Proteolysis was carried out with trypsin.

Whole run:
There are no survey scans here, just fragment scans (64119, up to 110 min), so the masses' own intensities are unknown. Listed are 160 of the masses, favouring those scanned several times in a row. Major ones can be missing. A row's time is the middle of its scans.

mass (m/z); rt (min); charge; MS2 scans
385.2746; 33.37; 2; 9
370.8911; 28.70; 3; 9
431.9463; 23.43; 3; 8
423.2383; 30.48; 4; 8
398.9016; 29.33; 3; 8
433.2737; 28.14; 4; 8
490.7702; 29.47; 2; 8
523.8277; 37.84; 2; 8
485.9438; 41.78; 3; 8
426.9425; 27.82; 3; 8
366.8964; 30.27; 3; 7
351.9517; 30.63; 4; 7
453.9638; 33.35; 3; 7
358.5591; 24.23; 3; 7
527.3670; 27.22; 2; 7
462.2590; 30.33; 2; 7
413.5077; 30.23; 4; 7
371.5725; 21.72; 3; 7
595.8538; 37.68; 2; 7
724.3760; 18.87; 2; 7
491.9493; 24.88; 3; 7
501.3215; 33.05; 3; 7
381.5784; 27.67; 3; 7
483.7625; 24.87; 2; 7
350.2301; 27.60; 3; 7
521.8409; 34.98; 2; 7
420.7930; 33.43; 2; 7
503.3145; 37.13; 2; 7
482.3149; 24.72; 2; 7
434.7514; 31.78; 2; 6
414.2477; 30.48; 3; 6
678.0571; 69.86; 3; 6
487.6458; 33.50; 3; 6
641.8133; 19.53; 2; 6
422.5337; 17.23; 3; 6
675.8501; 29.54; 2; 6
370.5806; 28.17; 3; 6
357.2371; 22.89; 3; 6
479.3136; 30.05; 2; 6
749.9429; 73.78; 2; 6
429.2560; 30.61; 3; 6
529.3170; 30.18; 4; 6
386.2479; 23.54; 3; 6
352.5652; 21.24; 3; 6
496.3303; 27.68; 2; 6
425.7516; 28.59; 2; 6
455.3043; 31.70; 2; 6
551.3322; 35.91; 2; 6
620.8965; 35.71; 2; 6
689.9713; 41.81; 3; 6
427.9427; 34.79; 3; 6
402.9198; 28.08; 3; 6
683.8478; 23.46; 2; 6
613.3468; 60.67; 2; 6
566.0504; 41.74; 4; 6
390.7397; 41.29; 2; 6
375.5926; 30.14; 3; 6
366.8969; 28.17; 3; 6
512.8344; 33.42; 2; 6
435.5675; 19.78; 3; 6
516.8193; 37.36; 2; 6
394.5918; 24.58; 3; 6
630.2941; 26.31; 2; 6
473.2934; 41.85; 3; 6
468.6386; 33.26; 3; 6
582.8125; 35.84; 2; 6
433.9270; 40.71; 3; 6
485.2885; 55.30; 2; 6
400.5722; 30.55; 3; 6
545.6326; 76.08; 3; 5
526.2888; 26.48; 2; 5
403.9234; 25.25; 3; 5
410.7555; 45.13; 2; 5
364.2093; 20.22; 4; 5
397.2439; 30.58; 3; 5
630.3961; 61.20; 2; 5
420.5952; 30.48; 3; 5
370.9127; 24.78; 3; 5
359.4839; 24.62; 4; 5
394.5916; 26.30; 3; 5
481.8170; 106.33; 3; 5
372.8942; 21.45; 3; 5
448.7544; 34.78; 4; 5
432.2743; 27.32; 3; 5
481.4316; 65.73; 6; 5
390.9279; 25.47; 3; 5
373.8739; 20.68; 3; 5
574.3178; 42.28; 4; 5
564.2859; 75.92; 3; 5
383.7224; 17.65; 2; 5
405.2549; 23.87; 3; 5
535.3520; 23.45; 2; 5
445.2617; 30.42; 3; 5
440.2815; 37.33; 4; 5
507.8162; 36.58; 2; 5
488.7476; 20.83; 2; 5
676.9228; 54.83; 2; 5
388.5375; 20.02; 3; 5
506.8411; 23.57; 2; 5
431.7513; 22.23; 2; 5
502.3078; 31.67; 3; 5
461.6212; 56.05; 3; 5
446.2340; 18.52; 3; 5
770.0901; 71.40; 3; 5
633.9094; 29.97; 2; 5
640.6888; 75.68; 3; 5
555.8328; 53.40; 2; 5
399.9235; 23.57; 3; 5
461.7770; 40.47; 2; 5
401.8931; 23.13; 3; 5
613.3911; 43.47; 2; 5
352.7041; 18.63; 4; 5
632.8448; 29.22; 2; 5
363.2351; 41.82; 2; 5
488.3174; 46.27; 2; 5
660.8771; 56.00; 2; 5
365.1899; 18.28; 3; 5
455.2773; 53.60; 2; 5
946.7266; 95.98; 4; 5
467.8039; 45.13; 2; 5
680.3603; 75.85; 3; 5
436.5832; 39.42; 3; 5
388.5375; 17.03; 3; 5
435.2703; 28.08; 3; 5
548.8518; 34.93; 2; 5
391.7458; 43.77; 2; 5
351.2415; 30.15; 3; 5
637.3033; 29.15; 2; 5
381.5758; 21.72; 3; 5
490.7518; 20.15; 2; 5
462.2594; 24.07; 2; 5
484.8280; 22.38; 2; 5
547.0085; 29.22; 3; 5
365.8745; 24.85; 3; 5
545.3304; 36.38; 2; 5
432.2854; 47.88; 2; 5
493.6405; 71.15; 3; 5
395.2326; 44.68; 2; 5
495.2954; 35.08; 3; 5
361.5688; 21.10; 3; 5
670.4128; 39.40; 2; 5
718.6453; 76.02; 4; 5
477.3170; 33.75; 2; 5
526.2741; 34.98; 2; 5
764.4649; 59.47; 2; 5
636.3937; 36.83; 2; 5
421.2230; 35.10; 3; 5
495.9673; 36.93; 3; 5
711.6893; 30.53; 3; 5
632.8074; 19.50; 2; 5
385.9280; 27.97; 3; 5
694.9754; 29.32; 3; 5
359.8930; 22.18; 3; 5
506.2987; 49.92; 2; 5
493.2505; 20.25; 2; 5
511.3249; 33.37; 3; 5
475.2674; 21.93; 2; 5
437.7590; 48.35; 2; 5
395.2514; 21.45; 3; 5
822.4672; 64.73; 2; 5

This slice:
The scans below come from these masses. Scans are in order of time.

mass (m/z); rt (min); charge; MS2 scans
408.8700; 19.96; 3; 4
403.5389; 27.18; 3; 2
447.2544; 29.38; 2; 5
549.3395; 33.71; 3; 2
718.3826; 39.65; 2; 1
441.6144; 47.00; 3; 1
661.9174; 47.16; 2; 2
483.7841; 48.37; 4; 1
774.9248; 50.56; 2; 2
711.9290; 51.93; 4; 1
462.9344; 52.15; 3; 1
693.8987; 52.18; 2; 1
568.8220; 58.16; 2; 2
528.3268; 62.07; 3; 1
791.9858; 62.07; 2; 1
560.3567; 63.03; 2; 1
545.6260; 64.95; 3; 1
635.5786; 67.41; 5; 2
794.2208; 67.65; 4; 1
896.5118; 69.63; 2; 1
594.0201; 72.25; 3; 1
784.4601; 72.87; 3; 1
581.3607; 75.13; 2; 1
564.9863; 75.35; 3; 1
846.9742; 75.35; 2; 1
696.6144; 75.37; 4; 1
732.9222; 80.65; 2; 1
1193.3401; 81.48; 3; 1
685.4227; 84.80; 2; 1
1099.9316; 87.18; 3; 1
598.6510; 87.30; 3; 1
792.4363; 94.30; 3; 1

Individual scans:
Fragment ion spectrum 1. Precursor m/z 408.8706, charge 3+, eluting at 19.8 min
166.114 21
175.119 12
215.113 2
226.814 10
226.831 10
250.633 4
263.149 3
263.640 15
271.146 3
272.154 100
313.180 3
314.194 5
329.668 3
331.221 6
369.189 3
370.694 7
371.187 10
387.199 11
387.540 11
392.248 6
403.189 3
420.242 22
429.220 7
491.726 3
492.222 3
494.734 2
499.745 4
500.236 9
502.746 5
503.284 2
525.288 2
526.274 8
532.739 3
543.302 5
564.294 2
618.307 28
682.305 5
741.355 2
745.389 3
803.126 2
First choice: (+304.21)-DM(+15.99)DPDRR (99%)
Peak identities: 166.114 [y2 2+]; 175.119 [y1]; 215.113 [y3-NH3 2+]; 263.149 [y4-H2O 2+]; 263.640 [y4-NH3 2+]; 272.154 [y4 2+]; 314.194 [y2-NH3]; 329.668 [y5 2+]; 331.221 [y2]; 369.189 [int. PDR]; 371.187 [y6-CH4SO 2+]; 387.540 [prec-CH4SO 3+]; 392.248 [a1]; 403.189 [y6 2+]; 420.242 [b1]; 429.220 [y3-NH3]; 525.288 [y4-H2O]; 526.274 [y4-NH3]; 543.302 [y4]; 618.307 [b3-CH4SO]; 682.305 [b3]

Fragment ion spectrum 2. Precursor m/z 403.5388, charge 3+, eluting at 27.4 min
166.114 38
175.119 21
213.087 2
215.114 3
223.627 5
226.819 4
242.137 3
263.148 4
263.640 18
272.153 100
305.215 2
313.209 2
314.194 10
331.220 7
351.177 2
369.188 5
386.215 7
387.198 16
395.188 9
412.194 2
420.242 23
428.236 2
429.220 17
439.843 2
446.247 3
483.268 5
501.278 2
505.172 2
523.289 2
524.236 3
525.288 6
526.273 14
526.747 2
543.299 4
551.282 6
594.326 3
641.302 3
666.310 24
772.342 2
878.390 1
Compared with scan 1, the neutral mass is about 16.00 Da lighter. Shared peaks include scan 1's b1, y1, y2, y2 2+, y4 and y4 2+. Moved by the same mass, divided by the ion's charge: that scan's b3 to 666.310, y6 2+ to 395.188.
First choice: (+304.21)-DMDPDRR (99%)
Peak identities: 166.114 [y2 2+]; 175.119 [y1]; 213.087 [int. DP]; 215.114 [y3-NH3 2+]; 223.627 [y3 2+]; 263.148 [y4-H2O 2+]; 263.640 [y4-NH3 2+]; 272.153 [y4 2+]; 305.215 [tag ion]; 313.209 [y2-H2O]; 314.194 [y2-NH3]; 331.220 [y2]; 369.188 [int. PDR]; 395.188 [y6 2+]; 420.242 [b1]; 428.236 [y3-H2O]; 429.220 [y3-NH3]; 446.247 [y3]; 523.289 [a2]; 525.288 [y4-H2O]; 526.273 [y4-NH3]; 543.299 [y4]; 551.282 [b2]; 641.302 [y5-NH3]; 666.310 [b3]; 772.342 [y6-NH3]; 878.390 [b5]

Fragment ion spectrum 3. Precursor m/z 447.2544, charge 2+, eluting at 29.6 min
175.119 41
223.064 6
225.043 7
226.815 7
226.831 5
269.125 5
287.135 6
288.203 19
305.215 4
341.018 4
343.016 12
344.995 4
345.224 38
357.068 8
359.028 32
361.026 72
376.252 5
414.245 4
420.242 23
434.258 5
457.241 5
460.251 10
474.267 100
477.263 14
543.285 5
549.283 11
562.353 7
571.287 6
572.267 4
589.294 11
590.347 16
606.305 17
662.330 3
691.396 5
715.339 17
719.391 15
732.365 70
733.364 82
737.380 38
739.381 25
First choice: unassigned

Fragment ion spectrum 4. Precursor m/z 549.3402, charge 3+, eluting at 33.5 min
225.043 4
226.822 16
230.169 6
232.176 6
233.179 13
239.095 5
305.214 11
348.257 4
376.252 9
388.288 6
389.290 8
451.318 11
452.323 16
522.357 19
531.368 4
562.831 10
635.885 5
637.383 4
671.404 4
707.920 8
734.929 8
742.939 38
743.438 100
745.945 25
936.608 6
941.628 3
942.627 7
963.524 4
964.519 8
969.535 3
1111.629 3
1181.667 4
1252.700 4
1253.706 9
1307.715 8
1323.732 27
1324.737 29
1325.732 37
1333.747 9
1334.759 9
First choice: (+304.21)-ASNK(+304.21)DAK(+304.21) (90%)
Peak identities: 305.214 [tag ion]; 348.257 [a1]; 376.252 [b1]; 451.318 [y1]; 522.357 [y2]; 562.831 [b5 2+]; 635.885 [y6 2+]; 637.383 [y3]

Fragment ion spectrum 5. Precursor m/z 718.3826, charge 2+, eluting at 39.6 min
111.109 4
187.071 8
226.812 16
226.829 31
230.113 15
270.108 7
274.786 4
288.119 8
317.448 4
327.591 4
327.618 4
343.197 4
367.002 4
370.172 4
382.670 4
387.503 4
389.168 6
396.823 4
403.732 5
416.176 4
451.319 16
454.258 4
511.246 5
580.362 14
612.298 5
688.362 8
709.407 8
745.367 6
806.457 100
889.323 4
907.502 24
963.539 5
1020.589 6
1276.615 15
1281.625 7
First choice: GETQLTPEEK(+304.21) (99%)
Peak identities: 187.071 [b2]; 230.113 [int. TQ]; 270.108 [b3-H2O]; 288.119 [b3]; 343.197 [int. TQL]; 416.176 [b4]; 451.319 [y1]; 454.258 [y5 2+]; 511.246 [b5-H2O]; 580.362 [y2]; 612.298 [b6-H2O]; 709.407 [y3]; 806.457 [y4]; 907.502 [y5]; 1020.589 [y6]

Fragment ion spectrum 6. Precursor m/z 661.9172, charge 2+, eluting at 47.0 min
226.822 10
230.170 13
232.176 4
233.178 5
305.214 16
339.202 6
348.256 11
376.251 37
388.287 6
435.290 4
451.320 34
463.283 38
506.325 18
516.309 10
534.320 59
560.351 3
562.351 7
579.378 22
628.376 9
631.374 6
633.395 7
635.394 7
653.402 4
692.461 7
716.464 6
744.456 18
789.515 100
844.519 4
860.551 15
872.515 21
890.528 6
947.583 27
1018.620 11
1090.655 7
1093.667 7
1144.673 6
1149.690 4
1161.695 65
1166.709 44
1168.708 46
First choice: (+304.21)-ASAPLQK(+304.21) (99%)
Peak identities: 305.214 [tag ion]; 339.202 [int. PLQ]; 348.256 [a1]; 376.251 [b1]; 435.290 [a2]; 451.320 [y1]; 463.283 [b2]; 506.325 [a3]; 516.309 [b3-H2O]; 534.320 [b3]; 562.351 [y2-NH3]; 579.378 [y2]; 631.374 [b4]; 653.402 [prec-NH3 2+]; 692.461 [y3]; 716.464 [a5]; 744.456 [b5]; 789.515 [y4]; 844.519 [a6]; 860.551 [y5]; 872.515 [b6]; 947.583 [y6]

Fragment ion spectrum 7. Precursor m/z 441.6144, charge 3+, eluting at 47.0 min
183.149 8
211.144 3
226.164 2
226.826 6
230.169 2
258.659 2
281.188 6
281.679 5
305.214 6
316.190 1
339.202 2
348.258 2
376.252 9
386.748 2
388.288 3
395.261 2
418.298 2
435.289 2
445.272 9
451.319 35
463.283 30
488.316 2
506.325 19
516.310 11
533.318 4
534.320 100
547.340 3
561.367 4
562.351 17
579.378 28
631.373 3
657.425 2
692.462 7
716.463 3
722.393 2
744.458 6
The same neutral mass as scan 6, at another charge and at about the same time. Recurring here: that scan's b1, b2, b3, b4, b5, y1, y2 and y3.
First choice: (+304.21)-ASAPLQK(+304.21) (99%)
Peak identities: 183.149 [int. PL-CO]; 211.144 [int. PL]; 226.164 [y1 2+]; 281.679 [y2-NH3 2+]; 305.214 [tag ion]; 339.202 [int. PLQ]; 348.258 [a1]; 376.252 [b1]; 386.748 [y4-NH3 2+]; 395.261 [y4 2+]; 435.289 [a2]; 445.272 [b2-H2O]; 451.319 [y1]; 463.283 [b2]; 506.325 [a3]; 516.310 [b3-H2O]; 534.320 [b3]; 561.367 [y2-H2O]; 562.351 [y2-NH3]; 579.378 [y2]; 631.373 [b4]; 692.462 [y3]; 716.463 [a5]; 744.458 [b5]

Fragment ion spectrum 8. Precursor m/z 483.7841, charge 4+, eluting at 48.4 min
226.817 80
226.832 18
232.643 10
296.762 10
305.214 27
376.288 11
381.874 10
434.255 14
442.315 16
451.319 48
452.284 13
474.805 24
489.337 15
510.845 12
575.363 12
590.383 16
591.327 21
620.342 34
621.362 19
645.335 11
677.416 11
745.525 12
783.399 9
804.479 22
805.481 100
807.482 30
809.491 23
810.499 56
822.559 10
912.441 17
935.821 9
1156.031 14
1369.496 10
First choice: (+304.21)-EWYEHK(+304.21)K(+304.21) (99%)
Peak identities: 305.214 [tag ion]; 434.255 [b1]; 442.315 [y2 2+]; 451.319 [y1]; 510.845 [y3 2+]; 575.363 [y4 2+]; 620.342 [b2]; 783.399 [b3]; 912.441 [b4]

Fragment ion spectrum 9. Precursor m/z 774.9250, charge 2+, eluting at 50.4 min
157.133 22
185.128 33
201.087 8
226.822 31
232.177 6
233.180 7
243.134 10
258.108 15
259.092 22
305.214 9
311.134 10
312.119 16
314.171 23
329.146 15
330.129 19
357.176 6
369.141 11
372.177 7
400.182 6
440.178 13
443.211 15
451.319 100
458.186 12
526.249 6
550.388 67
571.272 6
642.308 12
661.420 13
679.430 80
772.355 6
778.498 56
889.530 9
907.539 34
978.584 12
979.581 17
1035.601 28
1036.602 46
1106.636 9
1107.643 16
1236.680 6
First choice: ALEEAGAEVEVK(+304.21) (99%)
Peak identities: 157.133 [a2]; 185.128 [b2]; 201.087 [int. EA]; 243.134 [int. LE]; 258.108 [int. EAG]; 259.092 [int. EE]; 305.214 [tag ion]; 312.119 [int. EEA-H2O]; 314.171 [b3]; 329.146 [int. EAGA]; 330.129 [int. EEA]; 357.176 [int. GAEV]; 372.177 [int. LEE]; 443.211 [b4]; 451.319 [y1]; 550.388 [y2]; 571.272 [b6]; 642.308 [b7]; 661.420 [y3-H2O]; 679.430 [y3]; 778.498 [y4]; 889.530 [y5-H2O]; 907.539 [y5]; 978.584 [y6]; 1035.601 [y7]; 1106.636 [y8]

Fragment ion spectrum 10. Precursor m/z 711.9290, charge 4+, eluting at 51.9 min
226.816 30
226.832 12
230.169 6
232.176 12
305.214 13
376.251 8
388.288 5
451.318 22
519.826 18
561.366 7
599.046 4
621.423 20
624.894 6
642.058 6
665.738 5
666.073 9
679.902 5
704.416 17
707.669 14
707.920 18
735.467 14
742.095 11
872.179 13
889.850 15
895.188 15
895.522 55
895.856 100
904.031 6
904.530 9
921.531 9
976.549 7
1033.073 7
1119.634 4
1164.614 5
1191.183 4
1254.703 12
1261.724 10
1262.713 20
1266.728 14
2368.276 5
First choice: (+304.21)-ATK(+304.21)EPIK(+304.21)NEAN(+0.98)NGLK(+304.21) (85%); alternatively (+304.21)-ATK(+304.21)EPIK(+304.21)NEANN(+0.98)GLK(+304.21) (10%)
Localization is not certain.
Peak identities (top candidate): 305.214 [tag ion]; 376.251 [b1]; 451.318 [y1]; 519.826 [b4 2+]; 599.046 [b8 3+]; 621.423 [y3]; 624.894 [b6 2+]; 642.058 [b9 3+]; 665.738 [b10 3+]; 666.073 [b10 3+ iso1]; 707.669 [prec-NH3 4+]; 707.920 [prec-NH3 4+ iso1]; 735.467 [y4]; 742.095 [b12 3+]; 895.522 [y11-NH3 2+]; 904.031 [y11 2+]; 904.530 [y11 2+ iso1]; 921.531 [y6]; 1164.614 [y8]

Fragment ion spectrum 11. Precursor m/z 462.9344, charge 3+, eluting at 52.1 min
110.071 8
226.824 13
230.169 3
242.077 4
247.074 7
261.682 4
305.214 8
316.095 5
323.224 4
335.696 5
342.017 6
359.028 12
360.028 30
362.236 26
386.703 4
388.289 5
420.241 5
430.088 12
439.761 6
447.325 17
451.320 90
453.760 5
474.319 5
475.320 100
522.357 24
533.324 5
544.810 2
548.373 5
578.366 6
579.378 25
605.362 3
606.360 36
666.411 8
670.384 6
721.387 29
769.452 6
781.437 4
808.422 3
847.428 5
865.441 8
First choice: (+304.21)-GLMDSGAK(+304.21) (99%)
Peak identities: 247.074 [int. MD]; 261.682 [y2 2+]; 305.214 [tag ion]; 362.236 [b1]; 447.325 [a2]; 451.320 [y1]; 475.320 [b2]; 522.357 [y2]; 578.366 [a3]; 579.378 [y3]; 606.360 [b3]; 666.411 [y4]; 721.387 [b4]; 781.437 [y5]; 808.422 [b5]; 847.428 [b6-H2O]; 865.441 [b6]

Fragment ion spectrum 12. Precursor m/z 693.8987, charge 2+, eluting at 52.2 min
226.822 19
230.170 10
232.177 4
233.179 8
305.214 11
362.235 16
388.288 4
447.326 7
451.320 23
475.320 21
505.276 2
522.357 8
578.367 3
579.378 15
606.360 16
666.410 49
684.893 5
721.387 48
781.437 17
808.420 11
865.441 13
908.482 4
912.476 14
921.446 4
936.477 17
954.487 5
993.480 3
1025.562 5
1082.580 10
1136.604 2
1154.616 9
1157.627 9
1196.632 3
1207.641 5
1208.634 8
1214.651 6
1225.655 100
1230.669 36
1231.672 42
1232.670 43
The same neutral mass as scan 11, at another charge and at about the same time. Shared peaks include scan 11's b4, b5, b6, y1, y2, y3, y4 and y5.
First choice: (+304.21)-GLMDSGAK(+304.21) (99%)
Peak identities: 305.214 [tag ion]; 362.235 [b1]; 447.326 [a2]; 451.320 [y1]; 475.320 [b2]; 522.357 [y2]; 578.367 [a3]; 579.378 [y3]; 606.360 [b3]; 666.410 [y4]; 684.893 [prec-H2O 2+]; 721.387 [b4]; 781.437 [y5]; 808.420 [b5]; 865.441 [b6]; 908.482 [a7]; 912.476 [y6]; 936.477 [b7]; 1025.562 [y7]

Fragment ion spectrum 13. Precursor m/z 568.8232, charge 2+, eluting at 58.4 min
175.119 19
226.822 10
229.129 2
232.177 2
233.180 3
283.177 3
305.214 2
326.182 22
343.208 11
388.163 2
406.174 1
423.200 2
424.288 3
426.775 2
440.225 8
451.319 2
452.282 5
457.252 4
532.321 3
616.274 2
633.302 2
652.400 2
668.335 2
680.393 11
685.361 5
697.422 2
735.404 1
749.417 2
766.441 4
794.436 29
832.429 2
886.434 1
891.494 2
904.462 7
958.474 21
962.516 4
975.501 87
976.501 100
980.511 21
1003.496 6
First choice: (+304.21)-FDLNPAR (99%)
Peak identities: 175.119 [y1]; 229.129 [y4 2+]; 305.214 [tag ion]; 326.182 [y3-NH3]; 343.208 [y3]; 424.288 [a1]; 440.225 [y4-NH3]; 452.282 [b1]; 457.252 [y4]; 652.400 [a3]; 668.335 [y6-NH3]; 680.393 [b3]; 685.361 [y6]; 766.441 [a4]; 794.436 [b4]; 891.494 [b5]

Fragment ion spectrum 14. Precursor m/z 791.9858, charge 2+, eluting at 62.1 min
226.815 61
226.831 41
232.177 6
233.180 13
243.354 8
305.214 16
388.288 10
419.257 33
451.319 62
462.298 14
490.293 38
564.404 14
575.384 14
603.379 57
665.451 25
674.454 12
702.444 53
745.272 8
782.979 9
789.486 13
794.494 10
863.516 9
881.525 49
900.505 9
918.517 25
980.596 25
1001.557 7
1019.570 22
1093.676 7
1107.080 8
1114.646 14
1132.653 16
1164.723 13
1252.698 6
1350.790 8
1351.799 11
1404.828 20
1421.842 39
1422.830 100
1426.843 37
First choice: (+304.21)-NALVSETIK(+304.21) (99%)
Peak identities: 305.214 [tag ion]; 419.257 [b1]; 451.319 [y1]; 462.298 [a2]; 490.293 [b2]; 564.404 [y2]; 575.384 [a3]; 603.379 [b3]; 665.451 [y3]; 674.454 [a4]; 702.444 [b4]; 782.979 [prec-H2O 2+]; 789.486 [b5]; 794.494 [y4]; 863.516 [y5-H2O]; 881.525 [y5]; 900.505 [b6-H2O]; 918.517 [b6]; 980.596 [y6]; 1001.557 [b7-H2O]; 1019.570 [b7]; 1093.676 [y7]; 1114.646 [b8-H2O]; 1132.653 [b8]; 1164.723 [y8]

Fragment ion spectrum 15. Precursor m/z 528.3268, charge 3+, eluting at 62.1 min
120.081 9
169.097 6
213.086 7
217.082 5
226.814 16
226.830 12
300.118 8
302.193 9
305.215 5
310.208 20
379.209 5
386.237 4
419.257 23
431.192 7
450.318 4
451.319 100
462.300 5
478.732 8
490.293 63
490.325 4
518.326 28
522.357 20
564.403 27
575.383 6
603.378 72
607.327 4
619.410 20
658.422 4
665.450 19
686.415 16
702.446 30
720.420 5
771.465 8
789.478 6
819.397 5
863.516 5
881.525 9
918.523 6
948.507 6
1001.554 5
The same neutral mass as scan 14, in a different charge state and at about the same time. Recurring here: scan 14's b3, b4, b5, b6, y1, y2, y3 and y5.
First choice: (+304.21)-NALVSETIK(+304.21) (99%)
Peak identities: 217.082 [int. SE]; 305.215 [tag ion]; 419.257 [b1]; 451.319 [y1]; 462.300 [a2]; 490.293 [b2]; 564.403 [y2]; 575.383 [a3]; 603.378 [b3]; 665.450 [y3]; 702.446 [b4]; 771.465 [b5-H2O]; 789.478 [b5]; 863.516 [y5-H2O]; 881.525 [y5]; 918.523 [b6]; 1001.554 [b7-H2O]

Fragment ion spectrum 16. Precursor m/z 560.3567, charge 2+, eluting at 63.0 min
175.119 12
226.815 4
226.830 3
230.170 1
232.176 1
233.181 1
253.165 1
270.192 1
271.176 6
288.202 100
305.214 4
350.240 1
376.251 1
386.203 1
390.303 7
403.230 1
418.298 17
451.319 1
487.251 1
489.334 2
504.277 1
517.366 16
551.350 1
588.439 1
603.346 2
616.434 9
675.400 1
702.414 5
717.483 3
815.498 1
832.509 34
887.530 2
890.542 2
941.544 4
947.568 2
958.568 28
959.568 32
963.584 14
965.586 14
First choice: (+304.21)-IVVTDLR (99%)
Peak identities: 175.119 [y1]; 270.192 [y2-H2O]; 271.176 [y2-NH3]; 288.202 [y2]; 305.214 [tag ion]; 386.203 [y3-NH3]; 390.303 [a1]; 403.230 [y3]; 418.298 [b1]; 487.251 [y4-NH3]; 504.277 [y4]; 517.366 [b2]; 551.350 [prec-H2O 2+]; 588.439 [a3]; 603.346 [y5]; 616.434 [b3]; 702.414 [y6]; 717.483 [b4]; 832.509 [b5]

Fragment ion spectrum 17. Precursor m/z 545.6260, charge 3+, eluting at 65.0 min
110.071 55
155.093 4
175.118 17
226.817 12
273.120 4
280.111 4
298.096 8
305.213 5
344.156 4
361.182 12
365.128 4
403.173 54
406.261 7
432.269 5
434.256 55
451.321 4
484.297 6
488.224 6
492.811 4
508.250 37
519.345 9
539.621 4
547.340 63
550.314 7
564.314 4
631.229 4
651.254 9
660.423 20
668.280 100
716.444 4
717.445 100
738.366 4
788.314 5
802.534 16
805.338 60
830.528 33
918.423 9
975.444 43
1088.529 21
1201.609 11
First choice: (+304.21)-EILGIHC(+57.02)FGER (99%)
Peak identities: 110.071 [imm. H]; 175.118 [y1]; 298.096 [int. HC(+57.02)]; 305.213 [tag ion]; 344.156 [y3-NH3]; 361.182 [y3]; 365.128 [int. C(+57.02)FG]; 403.173 [y6 2+]; 406.261 [a1]; 434.256 [b1]; 484.297 [b6 2+]; 488.224 [y8 2+]; 508.250 [y4]; 519.345 [a2]; 539.621 [prec-H2O 3+]; 547.340 [b2]; 564.314 [b7 2+]; 651.254 [y5-NH3]; 660.423 [b3]; 668.280 [y5]; 717.445 [b4]; 788.314 [y6-NH3]; 802.534 [a5]; 805.338 [y6]; 830.528 [b5]; 918.423 [y7]; 975.444 [y8]; 1088.529 [y9]; 1201.609 [y10]

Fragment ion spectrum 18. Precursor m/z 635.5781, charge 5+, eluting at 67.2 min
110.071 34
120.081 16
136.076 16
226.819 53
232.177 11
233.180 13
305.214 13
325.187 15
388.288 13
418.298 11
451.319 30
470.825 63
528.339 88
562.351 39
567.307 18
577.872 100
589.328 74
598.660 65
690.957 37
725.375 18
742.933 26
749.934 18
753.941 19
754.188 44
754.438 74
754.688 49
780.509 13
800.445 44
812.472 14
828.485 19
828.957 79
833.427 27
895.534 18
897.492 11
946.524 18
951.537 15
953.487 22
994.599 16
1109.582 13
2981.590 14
First choice: (+304.21)-FDGTVEVK(+304.21)DGHLIVN(+0.98)GK(+304.21)K(+304.21) (98%)
Peak identities: 110.071 [imm. H]; 120.081 [imm. F]; 305.214 [tag ion]; 451.319 [y1]; 470.825 [y3 2+]; 528.339 [y4 2+]; 567.307 [b2]; 577.872 [y5 2+]; 598.660 [b11 3+]; 690.957 [y7 2+]; 725.375 [b4]; 742.933 [b8 2+]; 800.445 [b9 2+]; 828.957 [b10 2+]; 897.492 [b11 2+]; 953.487 [b6]

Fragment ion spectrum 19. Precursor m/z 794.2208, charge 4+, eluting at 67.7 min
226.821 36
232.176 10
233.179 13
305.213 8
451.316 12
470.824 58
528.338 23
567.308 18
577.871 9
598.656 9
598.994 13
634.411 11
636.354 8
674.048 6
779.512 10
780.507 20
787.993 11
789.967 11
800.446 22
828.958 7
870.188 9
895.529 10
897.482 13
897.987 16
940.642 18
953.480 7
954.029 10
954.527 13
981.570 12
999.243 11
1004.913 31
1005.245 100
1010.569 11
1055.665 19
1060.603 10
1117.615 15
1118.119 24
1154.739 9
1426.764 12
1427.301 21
Same neutral mass as scan 18, at another charge and at about the same time. The peaks in common include scan 18's b9 2+, b10 2+, b11 2+, b11 3+, y1, y3 2+, y4 2+ and y5 2+.
First choice: (+304.21)-FDGTVEVK(+304.21)DGHLIVN(+0.98)GK(+304.21)K(+304.21) (99%)
Peak identities: 305.213 [tag ion]; 451.316 [y1]; 470.824 [y3 2+]; 528.338 [y4 2+]; 567.308 [b2]; 577.871 [y5 2+]; 598.656 [b11 3+]; 598.994 [b11 3+ iso1]; 634.411 [y6 2+]; 636.354 [b12 3+]; 674.048 [b13 3+]; 787.993 [y9 2+]; 789.967 [prec-NH3 4+]; 800.446 [b9 2+]; 828.958 [b10 2+]; 897.482 [b11 2+]; 897.987 [b11 2+ iso1]; 940.642 [y3]; 953.480 [b6]; 954.029 [b12 2+]; 954.527 [b12 2+ iso1]; 1010.569 [b13 2+]; 1055.665 [y4]; 1117.615 [b15 2+]; 1118.119 [b15 2+ iso1]; 1154.739 [y5]

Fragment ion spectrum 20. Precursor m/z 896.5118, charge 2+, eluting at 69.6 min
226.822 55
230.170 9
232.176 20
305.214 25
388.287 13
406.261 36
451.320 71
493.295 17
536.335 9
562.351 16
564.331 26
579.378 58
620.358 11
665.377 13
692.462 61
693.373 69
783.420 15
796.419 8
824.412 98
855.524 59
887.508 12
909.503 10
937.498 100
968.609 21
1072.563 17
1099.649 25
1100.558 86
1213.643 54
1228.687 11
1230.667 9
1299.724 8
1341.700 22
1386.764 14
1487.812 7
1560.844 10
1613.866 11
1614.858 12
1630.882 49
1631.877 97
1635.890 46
First choice: (+304.21)-TSAEMLYLQK(+304.21) (99%)
Peak identities: 305.214 [tag ion]; 406.261 [b1]; 451.320 [y1]; 493.295 [b2]; 536.335 [a3]; 562.351 [y2-NH3]; 564.331 [b3]; 579.378 [y2]; 665.377 [a4]; 692.462 [y3]; 693.373 [b4]; 796.419 [a5]; 824.412 [b5]; 855.524 [y4]; 887.508 [prec-H2O 2+]; 909.503 [a6]; 937.498 [b6]; 968.609 [y5]; 1072.563 [a7]; 1099.649 [y6]; 1100.558 [b7]; 1213.643 [b8]; 1228.687 [y7]; 1299.724 [y8]; 1341.700 [b9]; 1386.764 [y9]

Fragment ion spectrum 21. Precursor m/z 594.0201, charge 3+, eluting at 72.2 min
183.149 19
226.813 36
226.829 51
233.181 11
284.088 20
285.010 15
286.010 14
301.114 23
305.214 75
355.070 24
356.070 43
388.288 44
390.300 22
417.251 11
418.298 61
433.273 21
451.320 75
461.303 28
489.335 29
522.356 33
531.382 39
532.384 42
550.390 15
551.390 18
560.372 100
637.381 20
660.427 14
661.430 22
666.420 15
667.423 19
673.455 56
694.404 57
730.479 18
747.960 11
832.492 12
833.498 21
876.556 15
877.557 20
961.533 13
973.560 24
First choice: (+304.21)-IAAIGQDLGDAK(+304.21) (99%)
Peak identities: 301.114 [int. GQD]; 305.214 [tag ion]; 390.300 [a1]; 418.298 [b1]; 451.320 [y1]; 489.335 [b2]; 522.356 [y2]; 560.372 [b3]; 637.381 [y3]; 673.455 [b4]; 694.404 [y4]; 730.479 [b5]; 973.560 [b7]

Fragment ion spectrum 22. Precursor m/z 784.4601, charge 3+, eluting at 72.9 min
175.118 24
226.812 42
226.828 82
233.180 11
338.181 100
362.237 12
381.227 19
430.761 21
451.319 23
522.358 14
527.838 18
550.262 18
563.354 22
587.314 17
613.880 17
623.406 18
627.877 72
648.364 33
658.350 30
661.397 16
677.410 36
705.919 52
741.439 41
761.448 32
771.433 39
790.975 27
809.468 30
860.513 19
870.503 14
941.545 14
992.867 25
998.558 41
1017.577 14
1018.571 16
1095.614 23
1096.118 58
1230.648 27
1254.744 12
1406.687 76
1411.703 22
First choice: (+304.21)-RPILVNGAEVGAVIASPVER (99%)
Peak identities: 175.118 [y1]; 527.838 [b7 2+]; 563.354 [b8 2+]; 587.314 [y5]; 627.877 [b9 2+]; 658.350 [y6]; 677.410 [b10 2+]; 705.919 [b11 2+]; 741.439 [b12 2+]; 771.433 [y7]; 790.975 [b13 2+]; 870.503 [y8]; 941.545 [y9]; 998.558 [y10]; 1254.744 [b9]

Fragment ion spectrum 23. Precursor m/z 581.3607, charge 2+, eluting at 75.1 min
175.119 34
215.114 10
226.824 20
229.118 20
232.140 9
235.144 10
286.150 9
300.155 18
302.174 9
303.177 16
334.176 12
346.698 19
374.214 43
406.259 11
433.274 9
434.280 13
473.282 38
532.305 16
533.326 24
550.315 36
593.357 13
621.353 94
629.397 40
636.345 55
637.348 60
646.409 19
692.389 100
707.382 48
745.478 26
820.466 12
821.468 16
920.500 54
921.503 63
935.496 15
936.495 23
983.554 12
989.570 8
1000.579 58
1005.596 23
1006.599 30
First choice: (+304.21)-LDLVLER (90%)
Peak identities: 175.119 [y1]; 286.150 [y2-H2O]; 533.326 [b2]; 629.397 [y5]; 646.409 [b3]; 745.478 [b4]
Apparently also in the isolation window: (+304.21)-TGSAALDLAYVAAGR/3 at m/z 580.66, with 232.140 [y2]; 303.177 [y3]; 374.214 [y4]; 473.282 [y5]; 550.315 [b3]; 621.353 [b4]; 636.345 [y6]; 692.389 [b5]; 707.382 [y7]; 820.466 [y8]; 920.500 [b7]; 935.496 [y9]

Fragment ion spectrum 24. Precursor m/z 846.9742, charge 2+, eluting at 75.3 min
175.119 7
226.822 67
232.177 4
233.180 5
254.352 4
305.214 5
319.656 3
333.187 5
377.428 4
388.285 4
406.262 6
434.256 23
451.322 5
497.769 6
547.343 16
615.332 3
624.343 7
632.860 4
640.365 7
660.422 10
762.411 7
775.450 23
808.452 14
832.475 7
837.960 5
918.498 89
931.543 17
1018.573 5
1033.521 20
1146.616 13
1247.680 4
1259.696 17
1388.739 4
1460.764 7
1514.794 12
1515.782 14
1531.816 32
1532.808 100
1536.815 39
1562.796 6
First choice: (+304.21)-ELLDGVSQTLASR (99%)
Peak identities: 175.119 [y1]; 305.214 [tag ion]; 333.187 [y3]; 406.262 [a1]; 434.256 [b1]; 547.343 [b2]; 660.422 [b3]; 762.411 [y7]; 775.450 [b4]; 832.475 [b5]; 837.960 [prec-H2O 2+]; 918.498 [y9]; 931.543 [b6]; 1018.573 [b7]; 1033.521 [y10]; 1146.616 [b8]; 1247.680 [b9]; 1259.696 [y12]

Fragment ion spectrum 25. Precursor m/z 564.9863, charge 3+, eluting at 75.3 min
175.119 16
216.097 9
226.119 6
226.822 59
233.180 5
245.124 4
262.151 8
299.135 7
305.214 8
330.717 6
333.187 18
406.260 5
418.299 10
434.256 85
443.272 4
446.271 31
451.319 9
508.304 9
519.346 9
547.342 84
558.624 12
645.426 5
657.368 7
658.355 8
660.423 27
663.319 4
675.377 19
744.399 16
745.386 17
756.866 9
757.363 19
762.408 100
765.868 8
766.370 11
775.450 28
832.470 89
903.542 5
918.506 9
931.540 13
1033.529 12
The same neutral mass as scan 24, in a different charge state and at about the same time. The peaks in common include scan 24's b4, b5, b6, y1, y3, y7, y9 and y10.
First choice: (+304.21)-ELLDGVSQTLASR (99%)
Peak identities: 175.119 [y1]; 216.097 [int. SQ]; 245.124 [y2-NH3]; 262.151 [y2]; 305.214 [tag ion]; 333.187 [y3]; 406.260 [a1]; 434.256 [b1]; 446.271 [y4]; 519.346 [a2]; 547.342 [b2]; 657.368 [y6-H2O]; 658.355 [y6-NH3]; 660.423 [b3]; 675.377 [y6]; 744.399 [y7-H2O]; 745.386 [y7-NH3]; 762.408 [y7]; 775.450 [b4]; 832.470 [b5]; 903.542 [a6]; 918.506 [y9]; 931.540 [b6]; 1033.529 [y10]

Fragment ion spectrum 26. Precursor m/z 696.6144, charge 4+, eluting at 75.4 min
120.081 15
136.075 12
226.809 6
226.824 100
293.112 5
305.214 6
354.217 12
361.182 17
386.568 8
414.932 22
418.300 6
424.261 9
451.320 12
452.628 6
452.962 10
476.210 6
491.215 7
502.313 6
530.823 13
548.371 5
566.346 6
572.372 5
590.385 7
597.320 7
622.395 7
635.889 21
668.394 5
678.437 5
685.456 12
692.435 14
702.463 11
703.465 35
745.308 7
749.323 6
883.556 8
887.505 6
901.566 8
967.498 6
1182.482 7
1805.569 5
First choice: (+304.21)-K(+304.21)HEGPLIFAGDFNSWN(+0.98)GER (99%)
Peak identities: 120.081 [imm. F]; 305.214 [tag ion]; 354.217 [b4 3+]; 361.182 [y3]; 386.568 [b5 3+]; 424.261 [b6 3+]; 476.210 [y4]; 502.313 [b3 2+]; 530.823 [b4 2+]; 635.889 [b6 2+]; 692.435 [b7 2+]; 749.323 [y6]; 887.505 [b11 2+]; 1182.482 [y10]

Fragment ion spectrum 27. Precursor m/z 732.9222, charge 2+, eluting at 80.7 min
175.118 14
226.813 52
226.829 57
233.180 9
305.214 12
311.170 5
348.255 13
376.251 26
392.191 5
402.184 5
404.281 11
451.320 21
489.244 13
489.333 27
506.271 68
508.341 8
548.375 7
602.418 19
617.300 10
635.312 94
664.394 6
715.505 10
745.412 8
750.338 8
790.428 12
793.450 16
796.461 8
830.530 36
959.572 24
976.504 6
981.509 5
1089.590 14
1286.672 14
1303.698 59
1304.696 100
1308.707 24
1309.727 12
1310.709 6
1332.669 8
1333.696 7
First choice: (+304.21)-ALLLDEPFSR (99%)
Peak identities: 175.118 [y1]; 305.214 [tag ion]; 348.255 [a1]; 376.251 [b1]; 392.191 [y3-NH3]; 489.244 [y4-NH3]; 489.333 [b2]; 506.271 [y4]; 602.418 [b3]; 617.300 [y5-H2O]; 635.312 [y5]; 715.505 [b4]; 750.338 [y6]; 830.530 [b5]; 959.572 [b6]; 976.504 [y8]; 1089.590 [y9]

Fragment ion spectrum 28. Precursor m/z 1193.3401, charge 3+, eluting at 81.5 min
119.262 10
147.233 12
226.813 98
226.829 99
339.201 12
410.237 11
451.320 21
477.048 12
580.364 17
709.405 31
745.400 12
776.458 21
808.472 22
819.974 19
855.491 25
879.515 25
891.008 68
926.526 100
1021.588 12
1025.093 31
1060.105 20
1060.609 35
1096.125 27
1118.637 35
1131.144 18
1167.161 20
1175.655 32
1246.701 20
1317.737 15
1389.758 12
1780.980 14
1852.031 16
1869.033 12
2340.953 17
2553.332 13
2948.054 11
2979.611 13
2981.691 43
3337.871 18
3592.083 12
First choice: (+304.21)-TLEEK(+304.21)WGVSAAAPVAAAAAGPAAAVEEK(+304.21) (99%)
Peak identities: 339.201 [int. AAPV]; 410.237 [int. PVAAA]; 451.320 [y1]; 580.364 [y2]; 709.405 [y3]; 776.458 [b8 2+]; 808.472 [y4]; 819.974 [b9 2+]; 855.491 [b10 2+]; 879.515 [y5]; 891.008 [b11 2+]; 926.526 [b12 2+]; 1021.588 [y7]; 1060.105 [b15 2+]; 1060.609 [b15 2+ iso1]; 1118.637 [y8]; 1131.144 [b17 2+]; 1175.655 [y9]; 1246.701 [y10]; 1317.737 [y11]; 1780.980 [b11]; 1852.031 [b12]; 1869.033 [y18]

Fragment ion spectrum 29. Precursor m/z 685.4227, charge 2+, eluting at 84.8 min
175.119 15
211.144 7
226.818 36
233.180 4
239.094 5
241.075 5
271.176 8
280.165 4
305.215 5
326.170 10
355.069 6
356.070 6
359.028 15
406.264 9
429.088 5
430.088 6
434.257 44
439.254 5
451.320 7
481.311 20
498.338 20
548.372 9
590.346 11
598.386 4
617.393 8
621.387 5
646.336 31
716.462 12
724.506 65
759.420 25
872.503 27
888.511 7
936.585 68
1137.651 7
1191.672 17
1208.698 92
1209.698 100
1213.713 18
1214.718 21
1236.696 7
First choice: (+304.21)-Q(+0.98)PDLIPLLR (99%)
Peak identities: 175.119 [y1]; 211.144 [int. IP]; 271.176 [y2-NH3]; 305.215 [tag ion]; 326.170 [int. PDL]; 406.264 [a1]; 434.257 [b1]; 439.254 [int. PDLI]; 481.311 [y4-NH3]; 498.338 [y4]; 646.336 [b3]; 724.506 [y6]; 759.420 [b4]; 872.503 [b5]; 936.585 [y8]

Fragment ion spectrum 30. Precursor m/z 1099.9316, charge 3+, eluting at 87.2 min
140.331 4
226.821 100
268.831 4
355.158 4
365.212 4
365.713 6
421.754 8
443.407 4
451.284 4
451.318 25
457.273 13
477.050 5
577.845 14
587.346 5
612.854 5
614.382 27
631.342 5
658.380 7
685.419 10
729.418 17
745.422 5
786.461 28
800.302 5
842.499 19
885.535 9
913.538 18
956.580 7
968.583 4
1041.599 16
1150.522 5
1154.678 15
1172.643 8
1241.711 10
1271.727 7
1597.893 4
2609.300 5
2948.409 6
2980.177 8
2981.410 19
First choice: (+304.21)-GPQAALAQISGLDANSEVVSEAVTAYK(+304.21) (99%)
Peak identities: 451.318 [y1]; 587.346 [b3]; 614.382 [y2]; 658.380 [b4]; 685.419 [y3]; 729.418 [b5]; 786.461 [y4]; 842.499 [b6]; 885.535 [y5]; 913.538 [b7]; 956.580 [y6]; 1041.599 [b8]; 1154.678 [b9]; 1172.643 [y8]; 1241.711 [b10]; 1271.727 [y9]; 1597.893 [b14]

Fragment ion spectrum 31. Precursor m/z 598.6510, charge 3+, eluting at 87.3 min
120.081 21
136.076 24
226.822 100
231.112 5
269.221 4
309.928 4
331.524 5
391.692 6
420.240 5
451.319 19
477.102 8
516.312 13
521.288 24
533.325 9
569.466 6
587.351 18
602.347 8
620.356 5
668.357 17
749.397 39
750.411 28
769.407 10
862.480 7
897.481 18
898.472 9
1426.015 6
First choice: (+304.21)-SEFTQFYAILDR (99%)
Peak identities: 120.081 [imm. F]; 136.076 [imm. Y]; 516.312 [y4]; 521.288 [b2]; 587.351 [y5]; 668.357 [b3]; 750.411 [y6]; 769.407 [b4]

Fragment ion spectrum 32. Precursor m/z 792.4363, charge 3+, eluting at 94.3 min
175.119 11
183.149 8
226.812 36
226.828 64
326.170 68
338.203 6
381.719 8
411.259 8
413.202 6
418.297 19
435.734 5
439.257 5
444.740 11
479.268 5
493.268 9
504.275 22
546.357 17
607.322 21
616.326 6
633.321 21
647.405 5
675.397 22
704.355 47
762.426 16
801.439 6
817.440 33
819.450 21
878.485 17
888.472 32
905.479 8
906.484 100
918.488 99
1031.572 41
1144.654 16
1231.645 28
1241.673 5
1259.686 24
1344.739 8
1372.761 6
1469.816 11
First choice: (+304.21)-LQESGSPIDLITLAESLER (99%)
Peak identities: 175.119 [y1]; 326.170 [int. PID]; 413.202 [int. SPID]; 418.297 [b1]; 439.257 [int. PIDL]; 504.275 [y4]; 546.357 [b2]; 633.321 [y5]; 647.405 [a3]; 675.397 [b3]; 704.355 [y6]; 762.426 [b4]; 801.439 [b5-H2O]; 817.440 [y7]; 819.450 [b5]; 878.485 [a6]; 888.472 [b6-H2O]; 906.484 [b6]; 918.488 [y8]; 1031.572 [y9]; 1144.654 [y10]; 1231.645 [b9]; 1241.673 [y11-H2O]; 1259.686 [y11]; 1344.739 [b10]; 1372.761 [y12]; 1469.816 [y13]

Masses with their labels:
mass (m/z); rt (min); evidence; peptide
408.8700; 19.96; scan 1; (+304.21)-DM(+15.99)DPDRR
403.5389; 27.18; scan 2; (+304.21)-DMDPDRR
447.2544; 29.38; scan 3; no label
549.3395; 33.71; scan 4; (+304.21)-ASNK(+304.21)DAK(+304.21)
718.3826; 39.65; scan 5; GETQLTPEEK(+304.21)
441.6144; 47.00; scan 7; (+304.21)-ASAPLQK(+304.21)
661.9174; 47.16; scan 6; (+304.21)-ASAPLQK(+304.21)
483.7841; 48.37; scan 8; (+304.21)-EWYEHK(+304.21)K(+304.21)
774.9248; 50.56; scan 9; ALEEAGAEVEVK(+304.21)
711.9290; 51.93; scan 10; (+304.21)-ATK(+304.21)EPIK(+304.21)NEAN(+0.98)NGLK(+304.21) (site uncertain)
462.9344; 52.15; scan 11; (+304.21)-GLMDSGAK(+304.21)
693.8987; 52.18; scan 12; (+304.21)-GLMDSGAK(+304.21)
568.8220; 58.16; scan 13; (+304.21)-FDLNPAR
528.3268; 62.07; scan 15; (+304.21)-NALVSETIK(+304.21)
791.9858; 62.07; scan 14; (+304.21)-NALVSETIK(+304.21)
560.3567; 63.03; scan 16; (+304.21)-IVVTDLR
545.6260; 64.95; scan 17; (+304.21)-EILGIHC(+57.02)FGER
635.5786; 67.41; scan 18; (+304.21)-FDGTVEVK(+304.21)DGHLIVN(+0.98)GK(+304.21)K(+304.21)
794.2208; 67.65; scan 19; (+304.21)-FDGTVEVK(+304.21)DGHLIVN(+0.98)GK(+304.21)K(+304.21)
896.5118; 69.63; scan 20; (+304.21)-TSAEMLYLQK(+304.21)
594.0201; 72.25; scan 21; (+304.21)-IAAIGQDLGDAK(+304.21)
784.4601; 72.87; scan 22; (+304.21)-RPILVNGAEVGAVIASPVER
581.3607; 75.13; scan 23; (+304.21)-LDLVLER
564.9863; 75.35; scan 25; (+304.21)-ELLDGVSQTLASR
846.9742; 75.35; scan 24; (+304.21)-ELLDGVSQTLASR
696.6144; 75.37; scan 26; (+304.21)-K(+304.21)HEGPLIFAGDFNSWN(+0.98)GER
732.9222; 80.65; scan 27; (+304.21)-ALLLDEPFSR
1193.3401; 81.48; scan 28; (+304.21)-TLEEK(+304.21)WGVSAAAPVAAAAAGPAAAVEEK(+304.21)
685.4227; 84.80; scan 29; (+304.21)-Q(+0.98)PDLIPLLR
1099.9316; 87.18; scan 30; (+304.21)-GPQAALAQISGLDANSEVVSEAVTAYK(+304.21)
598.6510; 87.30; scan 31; (+304.21)-SEFTQFYAILDR
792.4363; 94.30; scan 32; (+304.21)-LQESGSPIDLITLAESLER